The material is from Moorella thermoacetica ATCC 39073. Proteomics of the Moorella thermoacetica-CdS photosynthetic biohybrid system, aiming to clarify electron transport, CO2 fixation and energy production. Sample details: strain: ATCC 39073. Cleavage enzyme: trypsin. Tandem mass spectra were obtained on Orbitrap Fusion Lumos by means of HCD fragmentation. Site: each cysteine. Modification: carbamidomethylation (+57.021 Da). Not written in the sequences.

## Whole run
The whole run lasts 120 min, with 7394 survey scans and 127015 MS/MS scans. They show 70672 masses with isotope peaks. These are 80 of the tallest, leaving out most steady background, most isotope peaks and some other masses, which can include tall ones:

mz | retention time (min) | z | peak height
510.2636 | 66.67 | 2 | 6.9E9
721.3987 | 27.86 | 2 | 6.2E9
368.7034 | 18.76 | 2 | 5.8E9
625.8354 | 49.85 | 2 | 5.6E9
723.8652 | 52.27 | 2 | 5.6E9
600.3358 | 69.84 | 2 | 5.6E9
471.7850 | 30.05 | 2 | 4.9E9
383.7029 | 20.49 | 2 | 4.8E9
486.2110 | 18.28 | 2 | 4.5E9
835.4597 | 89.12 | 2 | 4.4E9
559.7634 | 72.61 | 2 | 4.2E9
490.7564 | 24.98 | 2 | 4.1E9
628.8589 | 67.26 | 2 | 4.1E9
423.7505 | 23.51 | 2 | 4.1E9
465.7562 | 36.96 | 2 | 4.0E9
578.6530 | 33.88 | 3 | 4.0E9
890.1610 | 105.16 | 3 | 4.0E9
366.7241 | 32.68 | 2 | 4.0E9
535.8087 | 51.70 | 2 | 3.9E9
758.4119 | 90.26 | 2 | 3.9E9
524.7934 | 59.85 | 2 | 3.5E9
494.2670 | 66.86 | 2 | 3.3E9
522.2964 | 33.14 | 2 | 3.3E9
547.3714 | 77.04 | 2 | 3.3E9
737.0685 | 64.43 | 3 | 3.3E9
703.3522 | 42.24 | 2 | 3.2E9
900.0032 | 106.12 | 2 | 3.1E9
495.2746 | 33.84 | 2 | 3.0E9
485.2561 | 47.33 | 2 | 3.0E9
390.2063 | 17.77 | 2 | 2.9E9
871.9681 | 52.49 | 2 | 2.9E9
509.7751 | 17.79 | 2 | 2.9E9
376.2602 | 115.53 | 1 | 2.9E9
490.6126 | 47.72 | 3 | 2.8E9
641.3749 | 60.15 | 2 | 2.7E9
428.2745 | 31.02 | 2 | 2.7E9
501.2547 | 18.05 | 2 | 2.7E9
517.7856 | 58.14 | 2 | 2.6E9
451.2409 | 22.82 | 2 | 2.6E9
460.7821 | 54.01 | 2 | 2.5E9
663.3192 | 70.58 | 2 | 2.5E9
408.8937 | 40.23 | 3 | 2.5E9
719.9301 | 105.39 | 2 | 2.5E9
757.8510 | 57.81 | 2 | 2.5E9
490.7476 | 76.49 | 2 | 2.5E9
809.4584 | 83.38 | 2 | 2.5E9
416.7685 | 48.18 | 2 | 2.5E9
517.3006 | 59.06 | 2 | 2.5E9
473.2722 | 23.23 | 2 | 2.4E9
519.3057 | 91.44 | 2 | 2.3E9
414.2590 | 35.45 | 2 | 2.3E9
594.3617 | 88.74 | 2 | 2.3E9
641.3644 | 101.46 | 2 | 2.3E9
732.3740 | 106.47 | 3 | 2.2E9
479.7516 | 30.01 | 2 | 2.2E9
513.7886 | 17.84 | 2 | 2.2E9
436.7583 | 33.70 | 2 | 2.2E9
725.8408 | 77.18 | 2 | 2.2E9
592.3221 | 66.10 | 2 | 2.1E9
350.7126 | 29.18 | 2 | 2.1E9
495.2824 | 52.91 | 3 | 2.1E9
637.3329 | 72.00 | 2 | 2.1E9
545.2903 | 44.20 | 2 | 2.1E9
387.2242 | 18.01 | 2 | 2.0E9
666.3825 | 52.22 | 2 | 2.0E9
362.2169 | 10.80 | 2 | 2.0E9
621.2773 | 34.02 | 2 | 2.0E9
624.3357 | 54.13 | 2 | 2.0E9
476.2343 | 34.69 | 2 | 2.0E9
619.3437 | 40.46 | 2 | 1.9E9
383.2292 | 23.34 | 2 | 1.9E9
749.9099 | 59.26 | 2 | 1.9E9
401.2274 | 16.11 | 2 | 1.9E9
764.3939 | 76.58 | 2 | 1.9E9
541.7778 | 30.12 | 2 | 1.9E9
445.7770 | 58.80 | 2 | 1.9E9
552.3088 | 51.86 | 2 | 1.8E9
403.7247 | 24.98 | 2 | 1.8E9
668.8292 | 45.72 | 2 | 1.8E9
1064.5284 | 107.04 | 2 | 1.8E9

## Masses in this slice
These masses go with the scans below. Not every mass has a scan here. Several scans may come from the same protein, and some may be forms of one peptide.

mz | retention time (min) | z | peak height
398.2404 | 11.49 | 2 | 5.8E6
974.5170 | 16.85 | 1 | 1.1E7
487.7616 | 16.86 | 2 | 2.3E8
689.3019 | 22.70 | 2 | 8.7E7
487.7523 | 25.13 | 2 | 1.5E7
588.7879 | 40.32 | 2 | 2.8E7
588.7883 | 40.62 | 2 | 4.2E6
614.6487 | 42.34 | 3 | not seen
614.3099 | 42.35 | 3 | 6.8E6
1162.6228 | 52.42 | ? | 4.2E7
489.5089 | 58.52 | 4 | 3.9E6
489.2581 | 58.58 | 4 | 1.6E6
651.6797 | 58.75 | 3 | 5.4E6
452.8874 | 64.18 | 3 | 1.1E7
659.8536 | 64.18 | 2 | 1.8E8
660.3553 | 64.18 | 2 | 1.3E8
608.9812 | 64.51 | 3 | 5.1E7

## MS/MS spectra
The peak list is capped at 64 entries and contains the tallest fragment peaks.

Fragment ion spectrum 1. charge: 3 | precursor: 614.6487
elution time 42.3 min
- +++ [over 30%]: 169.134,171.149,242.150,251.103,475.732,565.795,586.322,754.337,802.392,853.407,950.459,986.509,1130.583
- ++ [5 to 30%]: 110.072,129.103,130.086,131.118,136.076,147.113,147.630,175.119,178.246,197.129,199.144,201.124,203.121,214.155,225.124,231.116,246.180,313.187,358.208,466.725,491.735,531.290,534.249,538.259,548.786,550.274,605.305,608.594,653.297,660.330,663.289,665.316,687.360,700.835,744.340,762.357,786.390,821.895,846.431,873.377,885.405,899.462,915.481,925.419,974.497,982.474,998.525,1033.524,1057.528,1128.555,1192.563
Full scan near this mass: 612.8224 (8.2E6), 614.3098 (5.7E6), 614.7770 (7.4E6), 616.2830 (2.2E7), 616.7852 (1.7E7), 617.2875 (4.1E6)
Candidate: VVEIAHAM[+15.9949]GASVEGELGR as its M+1 isotope
Reliability: confident, 99%
From: Fructose-bisphosphate aldolase (Moth_2404, Q2RFV3)
Peak assignments: 110.072: imm H | 171.149: a2 | 175.119: y1 | 199.144: b2 | 531.290: y5 | 660.330: y6 | 665.316: y13++ | 700.835: y14++ | 821.895: y16++ | 846.431: y8 | 899.462: y9-H2O | 974.497: y10 | 1057.528: y11-CH4SO | 1192.563: y12

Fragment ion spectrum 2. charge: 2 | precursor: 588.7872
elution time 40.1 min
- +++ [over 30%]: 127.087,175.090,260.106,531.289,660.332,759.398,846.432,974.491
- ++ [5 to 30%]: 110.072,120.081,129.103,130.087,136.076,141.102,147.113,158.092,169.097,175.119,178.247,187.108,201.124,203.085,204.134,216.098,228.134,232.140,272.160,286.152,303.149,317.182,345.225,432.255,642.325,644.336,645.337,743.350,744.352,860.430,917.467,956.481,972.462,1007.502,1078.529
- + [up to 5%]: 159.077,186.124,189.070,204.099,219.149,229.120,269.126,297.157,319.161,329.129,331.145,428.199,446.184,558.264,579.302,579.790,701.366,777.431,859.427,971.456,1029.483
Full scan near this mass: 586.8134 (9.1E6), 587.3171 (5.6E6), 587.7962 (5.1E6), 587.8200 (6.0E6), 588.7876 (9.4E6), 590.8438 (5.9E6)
Candidate: AMGASVEGELGR
Reliability: confident, 99%
From: Fructose-bisphosphate aldolase (Moth_2404, Q2RFV3)
Peak assignments: 158.092: y1-NH3 | 159.077: int. AS | 169.097: int. SV-H2O | 175.090: a2 | 175.119: y1 | 187.108: int. SV | 189.070: int. MG | 201.124: int. VE-CO | 203.085: b2 | 216.098: int. GAS | 229.120: int. VE | 232.140: y2 | 260.106: b3 | 303.149: a4 | 331.145: b4 | 345.225: y3 | 531.289: y5 | 642.325: y6-H2O | 660.332: y6 | 759.398: y7 | 846.432: y8 | 917.467: y9 | 956.481: y10-H2O | 974.491: y10

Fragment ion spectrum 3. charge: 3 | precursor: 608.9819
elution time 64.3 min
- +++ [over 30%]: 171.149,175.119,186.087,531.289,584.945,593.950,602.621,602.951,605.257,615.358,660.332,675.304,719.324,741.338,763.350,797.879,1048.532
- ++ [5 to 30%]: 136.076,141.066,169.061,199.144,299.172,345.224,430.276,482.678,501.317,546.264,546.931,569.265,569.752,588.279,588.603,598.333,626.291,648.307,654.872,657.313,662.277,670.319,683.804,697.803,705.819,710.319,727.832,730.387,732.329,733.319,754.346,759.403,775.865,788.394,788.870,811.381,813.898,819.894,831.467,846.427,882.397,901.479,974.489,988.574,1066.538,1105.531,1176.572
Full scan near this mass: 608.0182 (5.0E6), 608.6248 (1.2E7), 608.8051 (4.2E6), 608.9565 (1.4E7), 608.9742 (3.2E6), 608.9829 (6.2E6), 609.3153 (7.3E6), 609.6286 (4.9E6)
Compared with scan 2, the neutral mass is about 648.36 Da heavier. Shared peaks include scan 2's y1, y3, y5, y6, y7, y8 and y10.
Candidate: VVEIAHAMGASVEGELGR
Reliability: confident, 99%
From: Fructose-bisphosphate aldolase (Moth_2404, Q2RFV3)
Peak assignments: 171.149: a2 | 175.119: y1 | 199.144: b2 | 345.224: y3 | 531.289: y5 | 648.307: y13-H2O++ | 657.313: y13++ | 660.332: y6 | 759.403: y7 | 788.394: b16-H2O++ | 813.898: y16++ | 846.427: y8 | 974.489: y10 | 1048.532: b11-H2O | 1066.538: b11 | 1105.531: y11 | 1176.572: y12

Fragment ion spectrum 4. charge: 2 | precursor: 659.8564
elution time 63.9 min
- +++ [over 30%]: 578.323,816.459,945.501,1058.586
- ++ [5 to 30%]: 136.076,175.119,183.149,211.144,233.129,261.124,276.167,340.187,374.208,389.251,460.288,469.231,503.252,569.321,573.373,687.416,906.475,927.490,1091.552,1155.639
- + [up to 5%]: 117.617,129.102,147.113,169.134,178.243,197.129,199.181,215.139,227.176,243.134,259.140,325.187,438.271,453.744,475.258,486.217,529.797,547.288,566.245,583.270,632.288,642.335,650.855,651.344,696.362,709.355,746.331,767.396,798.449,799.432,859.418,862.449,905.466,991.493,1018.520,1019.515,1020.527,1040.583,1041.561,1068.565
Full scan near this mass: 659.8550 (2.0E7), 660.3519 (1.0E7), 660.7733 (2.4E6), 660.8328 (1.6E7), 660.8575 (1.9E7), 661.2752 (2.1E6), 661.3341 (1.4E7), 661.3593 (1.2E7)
Candidate: YPLEENIALTR
Reliability: confident, 99%
From: Fructose-bisphosphate aldolase (Moth_2404, Q2RFV3)
Peak assignments: 136.076: imm Y | 175.119: y1 | 183.149: int. PL-CO | 197.129: int. LT-H2O | 211.144: int. PL | 215.139: int. LT | 233.129: a2 | 243.134: int. LE | 259.140: y2-NH3 | 261.124: b2 | 276.167: y2 | 340.187: int. PLE | 374.208: b3 | 389.251: y3 | 460.288: y4 | 469.231: int. PLEE | 475.258: a4 | 486.217: int. LEEN | 503.252: b4 | 529.797: y9++ | 569.321: y10-H2O++ | 573.373: y5 | 578.323: y10++ | 583.270: int. PLEEN | 632.288: b5 | 650.855: prec-H2O++ | 651.344: prec-NH3++ | 687.416: y6 | 696.362: int. PLEENI | 746.331: b6 | 798.449: y7-H2O | 799.432: y7-NH3 | 816.459: y7 | 859.418: b7 | 927.490: y8-H2O | 945.501: y8 | 1040.583: y9-H2O | 1041.561: y9-NH3 | 1058.586: y9 | 1155.639: y10

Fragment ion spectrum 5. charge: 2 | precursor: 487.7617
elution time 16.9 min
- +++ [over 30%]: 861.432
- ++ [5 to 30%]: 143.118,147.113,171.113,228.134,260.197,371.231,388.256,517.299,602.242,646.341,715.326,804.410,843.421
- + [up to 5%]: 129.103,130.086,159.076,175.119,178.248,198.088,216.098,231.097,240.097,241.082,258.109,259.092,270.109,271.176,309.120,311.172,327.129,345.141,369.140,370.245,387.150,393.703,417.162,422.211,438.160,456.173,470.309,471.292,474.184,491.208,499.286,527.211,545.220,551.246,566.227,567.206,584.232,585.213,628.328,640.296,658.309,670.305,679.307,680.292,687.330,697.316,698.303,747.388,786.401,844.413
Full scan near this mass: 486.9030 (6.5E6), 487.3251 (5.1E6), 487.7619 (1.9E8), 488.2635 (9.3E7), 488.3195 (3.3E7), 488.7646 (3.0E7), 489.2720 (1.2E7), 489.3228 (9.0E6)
Candidate: IGGTEEQIK
Reliability: confident, 99%
From: Fructose-bisphosphate aldolase (Moth_2404, Q2RFV3)
Peak assignments: 129.103: y1-H2O | 130.086: y1-NH3 | 143.118: a2 | 147.113: y1 | 159.076: int. GT | 171.113: b2 | 198.088: int. GGT-H2O | 216.098: int. GGT | 228.134: b3 | 231.097: int. TE | 240.097: int. EQ-H2O | 241.082: int. EE-H2O | 258.109: int. EQ | 259.092: int. EE | 260.197: y2 | 311.172: b4-H2O | 345.141: int. GGTE | 369.140: int. EEQ-H2O | 370.245: y3-H2O | 371.231: y3-NH3 | 387.150: int. EEQ | 388.256: y3 | 393.703: y7-H2O++ | 417.162: int. GTEE | 422.211: y8-H2O++ | 499.286: y4-H2O | 517.299: y4 | 628.328: y5-H2O | 646.341: y5 | 687.330: a7 | 697.316: b7-H2O | 698.303: b7-NH3 | 715.326: b7 | 747.388: y6 | 786.401: y7-H2O | 804.410: y7 | 843.421: y8-H2O | 844.413: y8-NH3 | 861.432: y8

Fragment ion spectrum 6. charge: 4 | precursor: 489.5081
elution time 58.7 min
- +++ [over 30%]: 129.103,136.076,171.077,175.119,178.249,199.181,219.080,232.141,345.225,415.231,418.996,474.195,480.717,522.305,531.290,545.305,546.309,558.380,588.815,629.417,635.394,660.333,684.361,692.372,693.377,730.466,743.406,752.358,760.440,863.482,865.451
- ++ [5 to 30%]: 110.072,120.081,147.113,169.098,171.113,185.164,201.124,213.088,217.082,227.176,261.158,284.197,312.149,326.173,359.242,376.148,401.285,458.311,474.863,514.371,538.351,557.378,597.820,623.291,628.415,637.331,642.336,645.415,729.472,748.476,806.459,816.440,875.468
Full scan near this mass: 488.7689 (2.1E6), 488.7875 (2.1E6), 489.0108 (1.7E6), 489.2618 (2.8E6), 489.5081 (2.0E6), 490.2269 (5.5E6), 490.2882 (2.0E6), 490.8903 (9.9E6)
Candidate: KVVEIAHAMGASVEGELGR as its M+2 isotope
Reliability: probable, 85%
From: Fructose-bisphosphate aldolase (Moth_2404, Q2RFV3)
Peak assignments: 110.072: imm H | 175.119: y1 | 232.141: y2 | 345.225: y3 | 531.290: y5 | 588.815: b12-H2O++ | 597.820: b12++ | 660.333: y6 | 760.440: b7-NH3

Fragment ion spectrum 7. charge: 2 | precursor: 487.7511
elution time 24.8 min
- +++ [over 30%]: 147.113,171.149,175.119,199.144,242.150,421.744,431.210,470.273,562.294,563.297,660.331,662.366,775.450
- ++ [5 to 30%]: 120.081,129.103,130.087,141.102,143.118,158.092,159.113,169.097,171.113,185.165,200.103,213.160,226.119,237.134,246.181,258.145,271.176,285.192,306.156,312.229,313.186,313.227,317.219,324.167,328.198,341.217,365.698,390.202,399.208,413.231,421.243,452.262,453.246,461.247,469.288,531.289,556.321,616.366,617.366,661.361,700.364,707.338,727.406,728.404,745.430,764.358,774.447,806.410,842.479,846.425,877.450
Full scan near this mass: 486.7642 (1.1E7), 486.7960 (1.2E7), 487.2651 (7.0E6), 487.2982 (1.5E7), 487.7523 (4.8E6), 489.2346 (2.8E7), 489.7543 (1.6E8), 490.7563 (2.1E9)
Compared with scan 2, the neutral mass is about 202.07 Da lighter. Recurring here: scan 2's y1, y5, y6 and y8.
Candidate: GASVEGELGR
Reliability: possible, 60%
From: Fructose-bisphosphate aldolase (Moth_2404, Q2RFV3), if the peptide is right
Peak assignments: 158.092: y1-NH3 | 175.119: y1 | 328.198: y3-NH3 | 531.289: y5 | 660.331: y6 | 846.425: y8

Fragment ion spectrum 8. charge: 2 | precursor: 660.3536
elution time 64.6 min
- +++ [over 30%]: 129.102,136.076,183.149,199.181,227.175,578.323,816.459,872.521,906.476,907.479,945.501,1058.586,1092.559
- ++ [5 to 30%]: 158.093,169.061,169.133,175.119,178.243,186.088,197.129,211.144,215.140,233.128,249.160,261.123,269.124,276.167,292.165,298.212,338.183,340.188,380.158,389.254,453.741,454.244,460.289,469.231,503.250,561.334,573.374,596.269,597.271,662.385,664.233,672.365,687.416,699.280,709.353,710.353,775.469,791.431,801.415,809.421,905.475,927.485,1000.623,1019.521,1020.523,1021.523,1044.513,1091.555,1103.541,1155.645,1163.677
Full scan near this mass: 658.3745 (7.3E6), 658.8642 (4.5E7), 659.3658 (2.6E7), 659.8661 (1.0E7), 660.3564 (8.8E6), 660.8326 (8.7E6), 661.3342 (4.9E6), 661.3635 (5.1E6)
Candidate: YPLEENIALTR as its M+1 isotope
Reliability: confident, 99%
From: Fructose-bisphosphate aldolase (Moth_2404, Q2RFV3)
Peak assignments: 136.076: imm Y | 158.093: y1-NH3 | 175.119: y1 | 233.128: a2 | 261.123: b2 | 276.167: y2 | 298.212: int. IAL | 340.188: int. PLE | 389.254: y3 | 460.289: y4 | 469.231: int. PLEE | 503.250: b4 | 573.374: y5 | 578.323: y10++ | 687.416: y6 | 816.459: y7 | 927.485: y8-H2O | 945.501: y8 | 1058.586: y9 | 1155.645: y10

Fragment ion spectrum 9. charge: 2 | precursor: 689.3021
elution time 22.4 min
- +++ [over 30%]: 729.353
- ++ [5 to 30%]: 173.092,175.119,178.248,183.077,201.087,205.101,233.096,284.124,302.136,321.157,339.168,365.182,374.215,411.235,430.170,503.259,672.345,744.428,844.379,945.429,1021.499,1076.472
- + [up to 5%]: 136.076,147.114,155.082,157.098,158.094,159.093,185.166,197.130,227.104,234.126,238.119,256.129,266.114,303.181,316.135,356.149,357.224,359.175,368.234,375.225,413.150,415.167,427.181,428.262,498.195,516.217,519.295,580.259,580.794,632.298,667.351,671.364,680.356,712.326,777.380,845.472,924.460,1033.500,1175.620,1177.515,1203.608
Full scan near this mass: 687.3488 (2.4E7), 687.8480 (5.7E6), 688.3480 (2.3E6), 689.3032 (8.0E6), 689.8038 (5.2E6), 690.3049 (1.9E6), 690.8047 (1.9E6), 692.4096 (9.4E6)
Candidate: EATMTDPEEAQR
Reliability: confident, 99%
From: Fructose-bisphosphate aldolase (Moth_2404, Q2RFV3)
Peak assignments: 158.094: y1-NH3 | 173.092: a2 | 175.119: y1 | 183.077: b2-H2O | 201.087: b2 | 205.101: int. TM-CO | 227.104: int. PE | 233.096: int. TM | 284.124: b3-H2O | 302.136: b3 | 303.181: y2 | 356.149: int. PEE | 365.182: y6++ | 374.215: y3 | 415.167: b4-H2O | 427.181: int. PEEA | 503.259: y4 | 516.217: b5-H2O | 580.259: y10-H2O++ | 632.298: y5 | 712.326: y6-NH3 | 729.353: y6 | 844.379: y7 | 945.429: y8 | 1076.472: y9 | 1177.515: y10

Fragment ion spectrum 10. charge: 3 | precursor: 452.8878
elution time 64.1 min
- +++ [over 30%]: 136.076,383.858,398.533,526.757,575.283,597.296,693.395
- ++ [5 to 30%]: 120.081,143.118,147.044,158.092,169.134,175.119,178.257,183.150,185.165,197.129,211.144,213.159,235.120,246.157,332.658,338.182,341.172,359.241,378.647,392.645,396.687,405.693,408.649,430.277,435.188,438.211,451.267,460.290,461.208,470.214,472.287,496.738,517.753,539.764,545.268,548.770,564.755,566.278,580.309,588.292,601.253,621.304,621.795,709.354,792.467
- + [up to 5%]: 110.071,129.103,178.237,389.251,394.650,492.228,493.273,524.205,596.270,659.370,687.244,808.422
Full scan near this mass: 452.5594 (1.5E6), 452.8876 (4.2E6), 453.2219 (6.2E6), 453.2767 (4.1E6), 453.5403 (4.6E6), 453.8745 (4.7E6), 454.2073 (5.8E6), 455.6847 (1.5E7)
Compared with scan 4, the neutral mass is about 37.94 Da heavier. The peaks in common include scan 4's y1, y3 and y4. Shifted by that mass, divided by the ion's charge: scan 4's y9++ to 548.770, y10++ to 597.296.
Candidate: YPLEENIALTR with a calcium ion in place of two protons (+37.947 Da); the site is not settled
Reliability: probable, 90%
From: Fructose-bisphosphate aldolase (Moth_2404, Q2RFV3)
Peak assignments: 136.076: imm Y | 158.092: y1-NH3 | 175.119: y1 | 389.251: y3 | 398.533: y10+++ | 460.290: y4 | 492.228: y8++ | 539.764: y9-H2O++ | 548.770: y9++ | 588.292: y10-H2O++ | 597.296: y10++

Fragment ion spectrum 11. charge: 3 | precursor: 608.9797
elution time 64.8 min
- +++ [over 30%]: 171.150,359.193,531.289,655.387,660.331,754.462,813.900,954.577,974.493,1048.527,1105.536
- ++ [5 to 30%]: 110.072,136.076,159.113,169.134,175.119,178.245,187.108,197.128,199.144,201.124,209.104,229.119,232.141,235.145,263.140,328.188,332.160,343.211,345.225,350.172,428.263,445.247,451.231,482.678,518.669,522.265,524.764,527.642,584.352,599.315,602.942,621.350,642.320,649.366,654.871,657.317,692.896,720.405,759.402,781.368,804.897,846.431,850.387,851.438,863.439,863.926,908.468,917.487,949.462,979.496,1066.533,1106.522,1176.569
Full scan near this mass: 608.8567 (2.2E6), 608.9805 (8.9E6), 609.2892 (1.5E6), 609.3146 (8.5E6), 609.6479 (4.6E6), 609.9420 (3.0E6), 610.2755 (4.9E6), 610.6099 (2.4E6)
Same precursor as scan 3 and at about the same time. Shared peaks include scan 3's y6, y7, y8, y10, y11, y12, y13++ and y16++.
Candidate: VVEIAHAMGASVEGELGR
Reliability: confident, 99%
From: Fructose-bisphosphate aldolase (Moth_2404, Q2RFV3)
Peak assignments: 110.072: imm H | 159.113: int. SV-CO | 171.150: a2 | 175.119: y1 | 187.108: int. SV | 199.144: b2 | 201.124: int. VE-CO | 209.104: int. AH | 229.119: int. VE | 232.141: y2 | 328.188: b3 | 345.225: y3 | 451.231: int. EIAH | 524.764: b11-H2O++ | 531.289: y5 | 642.320: y6-H2O | 649.366: b6 | 657.317: y13++ | 660.331: y6 | 720.405: b7 | 759.402: y7 | 804.897: y16-H2O++ | 813.900: y16++ | 846.431: y8 | 851.438: b8 | 863.439: y17++ | 908.468: b9 | 974.493: y10 | 979.496: b10 | 1048.527: b11-H2O | 1066.533: b11 | 1105.536: y11 | 1176.569: y12
Looks chimeric with: YVSIVAGVPGVR (2+), giving 263.140: b2 | 350.172: b3 | 428.263: y4 | 584.352: y6 | 655.387: y7 | 754.462: y8 | 954.577: y10

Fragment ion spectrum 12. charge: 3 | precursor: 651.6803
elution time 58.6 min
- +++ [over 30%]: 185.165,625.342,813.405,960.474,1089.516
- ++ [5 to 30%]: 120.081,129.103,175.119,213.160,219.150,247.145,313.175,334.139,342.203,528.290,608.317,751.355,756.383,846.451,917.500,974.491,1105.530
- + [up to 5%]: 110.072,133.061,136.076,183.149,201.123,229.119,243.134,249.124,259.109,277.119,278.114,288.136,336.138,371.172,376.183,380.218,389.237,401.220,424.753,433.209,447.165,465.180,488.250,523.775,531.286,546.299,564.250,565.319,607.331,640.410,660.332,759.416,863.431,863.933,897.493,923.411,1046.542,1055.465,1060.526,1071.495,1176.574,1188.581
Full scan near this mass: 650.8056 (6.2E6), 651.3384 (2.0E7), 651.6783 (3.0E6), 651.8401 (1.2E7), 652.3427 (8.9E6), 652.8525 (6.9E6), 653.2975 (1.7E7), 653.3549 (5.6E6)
Compared with scan 3, the neutral mass is about 128.10 Da heavier. Shared peaks include scan 3's y1, y5, y6, y10, y11 and y12.
Candidate: KVVEIAHAMGASVEGELGR
Reliability: probable, 90%
From: Fructose-bisphosphate aldolase (Moth_2404, Q2RFV3)
Peak assignments: 110.072: imm H | 175.119: y1 | 389.237: b7++ | 424.753: b8++ | 531.286: y5 | 640.410: b6 | 660.332: y6 | 863.431: y17++ | 863.933: y17++ 13C | 974.491: y10 | 1105.530: y11 | 1176.574: y12
Looks chimeric with: IVEFGMPPAGQR (2+), giving 213.160: b2 | 342.203: b3 | 528.290: y5 | 625.342: y6 | 756.383: y7 | 813.405: y8 | 960.474: y9 | 1089.516: y10 | 1188.581: y11

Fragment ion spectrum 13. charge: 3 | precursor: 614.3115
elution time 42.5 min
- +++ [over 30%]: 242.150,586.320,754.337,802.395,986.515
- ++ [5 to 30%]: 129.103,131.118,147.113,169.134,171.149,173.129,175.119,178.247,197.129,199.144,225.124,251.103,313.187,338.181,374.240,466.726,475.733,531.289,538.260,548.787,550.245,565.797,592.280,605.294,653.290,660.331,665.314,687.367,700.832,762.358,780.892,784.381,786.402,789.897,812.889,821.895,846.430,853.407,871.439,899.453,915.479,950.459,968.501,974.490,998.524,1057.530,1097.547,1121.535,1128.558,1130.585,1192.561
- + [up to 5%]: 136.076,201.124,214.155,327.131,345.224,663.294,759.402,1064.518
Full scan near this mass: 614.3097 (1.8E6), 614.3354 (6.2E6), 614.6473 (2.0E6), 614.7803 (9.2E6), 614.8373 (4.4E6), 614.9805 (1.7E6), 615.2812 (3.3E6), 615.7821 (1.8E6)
Compared with scan 3, the neutral mass is about 15.99 Da heavier. The peaks in common include that scan's b2, y1, y3, y5, y6, y7, y8 and y10. Shifted by that mass, divided by the ion's charge: scan 3's y11 to 1121.535, y12 to 1192.561, y13++ to 665.314, y16++ to 821.895.
Candidate: VVEIAHAM[+15.9949]GASVEGELGR
Reliability: confident, 99%
From: Fructose-bisphosphate aldolase (Moth_2404, Q2RFV3)
Peak assignments: 171.149: a2 | 175.119: y1 | 199.144: b2 | 345.224: y3 | 531.289: y5 | 660.331: y6 | 665.314: y13++ | 700.832: y14++ | 759.402: y7 | 789.897: y16-CH4SO++ | 812.889: y16-H2O++ | 821.895: y16++ | 846.430: y8 | 899.453: y9-H2O | 974.490: y10 | 1057.530: y11-CH4SO | 1064.518: b11-H2O | 1121.535: y11 | 1128.558: y12-CH4SO | 1192.561: y12
Looks chimeric with: IQALDTPDNLK (2+), giving 147.113: y1 | 242.150: b2 | 313.187: b3 | 374.240: y3 | 586.320: y5 | 687.367: y6 | 802.395: y7 | 915.479: y8 | 986.515: y9

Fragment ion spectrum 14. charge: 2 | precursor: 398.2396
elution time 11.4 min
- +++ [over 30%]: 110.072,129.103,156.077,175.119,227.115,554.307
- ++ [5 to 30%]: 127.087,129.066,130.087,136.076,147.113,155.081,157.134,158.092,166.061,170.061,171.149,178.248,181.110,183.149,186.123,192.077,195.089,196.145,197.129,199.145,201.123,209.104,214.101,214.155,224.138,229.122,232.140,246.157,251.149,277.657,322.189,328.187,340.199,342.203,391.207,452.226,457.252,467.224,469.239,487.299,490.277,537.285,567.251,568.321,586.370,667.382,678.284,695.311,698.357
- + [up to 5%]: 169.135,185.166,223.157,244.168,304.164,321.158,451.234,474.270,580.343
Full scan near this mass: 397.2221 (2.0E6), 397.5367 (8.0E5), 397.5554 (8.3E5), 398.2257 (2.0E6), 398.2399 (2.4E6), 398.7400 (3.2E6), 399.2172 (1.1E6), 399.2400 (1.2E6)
Candidate: KVVEIAH
Reliability: confident, 99%
From: Fructose-bisphosphate aldolase (Moth_2404, Q2RFV3)
Peak assignments: 110.072: imm H | 156.077: y1 | 209.104: y2-H2O | 227.115: y2 | 322.189: y3-H2O | 328.187: int. VVE | 340.199: y3 | 342.203: int. VEI | 451.234: y4-H2O | 469.239: y4 | 667.382: y6

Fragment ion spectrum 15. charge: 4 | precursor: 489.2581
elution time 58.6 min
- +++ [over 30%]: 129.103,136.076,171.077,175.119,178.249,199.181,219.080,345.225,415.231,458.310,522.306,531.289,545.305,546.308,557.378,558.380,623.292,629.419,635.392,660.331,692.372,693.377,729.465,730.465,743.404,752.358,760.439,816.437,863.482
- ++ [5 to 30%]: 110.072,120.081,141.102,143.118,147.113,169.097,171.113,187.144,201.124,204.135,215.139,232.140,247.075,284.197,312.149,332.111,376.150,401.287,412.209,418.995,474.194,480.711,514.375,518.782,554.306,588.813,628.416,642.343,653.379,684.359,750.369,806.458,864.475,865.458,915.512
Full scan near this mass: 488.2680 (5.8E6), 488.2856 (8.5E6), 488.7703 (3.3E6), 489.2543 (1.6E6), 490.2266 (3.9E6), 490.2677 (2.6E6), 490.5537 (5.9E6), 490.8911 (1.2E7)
Candidate: KVVEIAHAMGASVEGELGR as its M+1 isotope
Reliability: probable, 90%
From: Fructose-bisphosphate aldolase (Moth_2404, Q2RFV3)
Peak assignments: 110.072: imm H | 175.119: y1 | 232.140: y2 | 345.225: y3 | 518.782: b10++ | 531.289: y5 | 554.306: b11++ | 588.813: b12-H2O++ | 660.331: y6 | 760.439: b7-NH3

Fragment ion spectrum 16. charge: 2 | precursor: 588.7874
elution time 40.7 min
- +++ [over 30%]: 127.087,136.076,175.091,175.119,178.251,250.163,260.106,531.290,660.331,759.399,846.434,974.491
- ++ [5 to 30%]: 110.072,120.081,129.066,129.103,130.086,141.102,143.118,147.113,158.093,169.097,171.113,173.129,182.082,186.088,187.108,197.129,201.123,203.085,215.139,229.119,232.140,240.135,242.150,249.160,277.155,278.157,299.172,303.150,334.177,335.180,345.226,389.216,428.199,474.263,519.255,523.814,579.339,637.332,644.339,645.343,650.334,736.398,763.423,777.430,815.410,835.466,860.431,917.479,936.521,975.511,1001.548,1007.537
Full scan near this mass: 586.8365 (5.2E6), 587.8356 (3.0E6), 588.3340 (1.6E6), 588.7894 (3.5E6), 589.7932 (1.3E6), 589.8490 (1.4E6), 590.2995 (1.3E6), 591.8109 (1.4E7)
Same precursor as scan 2. Recurring here: that scan's y1, y2, y3, y5, y6, y7, y8 and y10.
Candidate: AMGASVEGELGR
Reliability: confident, 99%
From: Fructose-bisphosphate aldolase (Moth_2404, Q2RFV3)
Peak assignments: 158.093: y1-NH3 | 175.091: a2 | 175.119: y1 | 203.085: b2 | 232.140: y2 | 260.106: b3 | 345.226: y3 | 474.263: y4 | 531.290: y5 | 660.331: y6 | 759.399: y7 | 846.434: y8 | 974.491: y10

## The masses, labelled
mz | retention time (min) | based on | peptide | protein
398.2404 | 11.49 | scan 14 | KVVEIAH | Fructose-bisphosphate aldolase (Q2RFV3)
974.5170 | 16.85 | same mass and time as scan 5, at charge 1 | IGGTEEQIK | Fructose-bisphosphate aldolase (Q2RFV3)
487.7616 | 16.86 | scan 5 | IGGTEEQIK | Fructose-bisphosphate aldolase (Q2RFV3)
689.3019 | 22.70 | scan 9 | EATMTDPEEAQR | Fructose-bisphosphate aldolase (Q2RFV3)
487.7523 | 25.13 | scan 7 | GASVEGELGR (uncertain) | Fructose-bisphosphate aldolase (Q2RFV3), if the peptide is right
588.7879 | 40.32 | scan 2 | AMGASVEGELGR | Fructose-bisphosphate aldolase (Q2RFV3)
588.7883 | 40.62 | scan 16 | AMGASVEGELGR | Fructose-bisphosphate aldolase (Q2RFV3)
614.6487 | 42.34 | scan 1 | VVEIAHAM[+15.9949]GASVEGELGR as its M+1 isotope | Fructose-bisphosphate aldolase (Q2RFV3)
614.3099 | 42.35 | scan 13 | VVEIAHAM[+15.9949]GASVEGELGR | Fructose-bisphosphate aldolase (Q2RFV3)
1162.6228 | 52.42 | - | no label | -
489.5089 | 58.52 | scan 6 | KVVEIAHAMGASVEGELGR as its M+2 isotope | Fructose-bisphosphate aldolase (Q2RFV3)
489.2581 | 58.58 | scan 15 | KVVEIAHAMGASVEGELGR as its M+1 isotope | Fructose-bisphosphate aldolase (Q2RFV3)
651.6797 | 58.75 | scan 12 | KVVEIAHAMGASVEGELGR | Fructose-bisphosphate aldolase (Q2RFV3)
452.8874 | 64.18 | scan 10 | YPLEENIALTR with a calcium ion in place of two protons (+37.947 Da) (unlocalised) | Fructose-bisphosphate aldolase (Q2RFV3)
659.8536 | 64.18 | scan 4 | YPLEENIALTR | Fructose-bisphosphate aldolase (Q2RFV3)
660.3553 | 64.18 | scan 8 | YPLEENIALTR as its M+1 isotope | Fructose-bisphosphate aldolase (Q2RFV3)
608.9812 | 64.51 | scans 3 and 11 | VVEIAHAMGASVEGELGR | Fructose-bisphosphate aldolase (Q2RFV3)

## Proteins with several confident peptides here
- Scans 1, 2, 3, 4, 5, 6, 8, 9, 10, 11, 12, 13, 14, 15 and 16: 7 peptides of Fructose-bisphosphate aldolase (Moth_2404, Q2RFV3). These scans cover residues 108-146 and 151-162 of its 286 residues. Scan 7 may belong here too.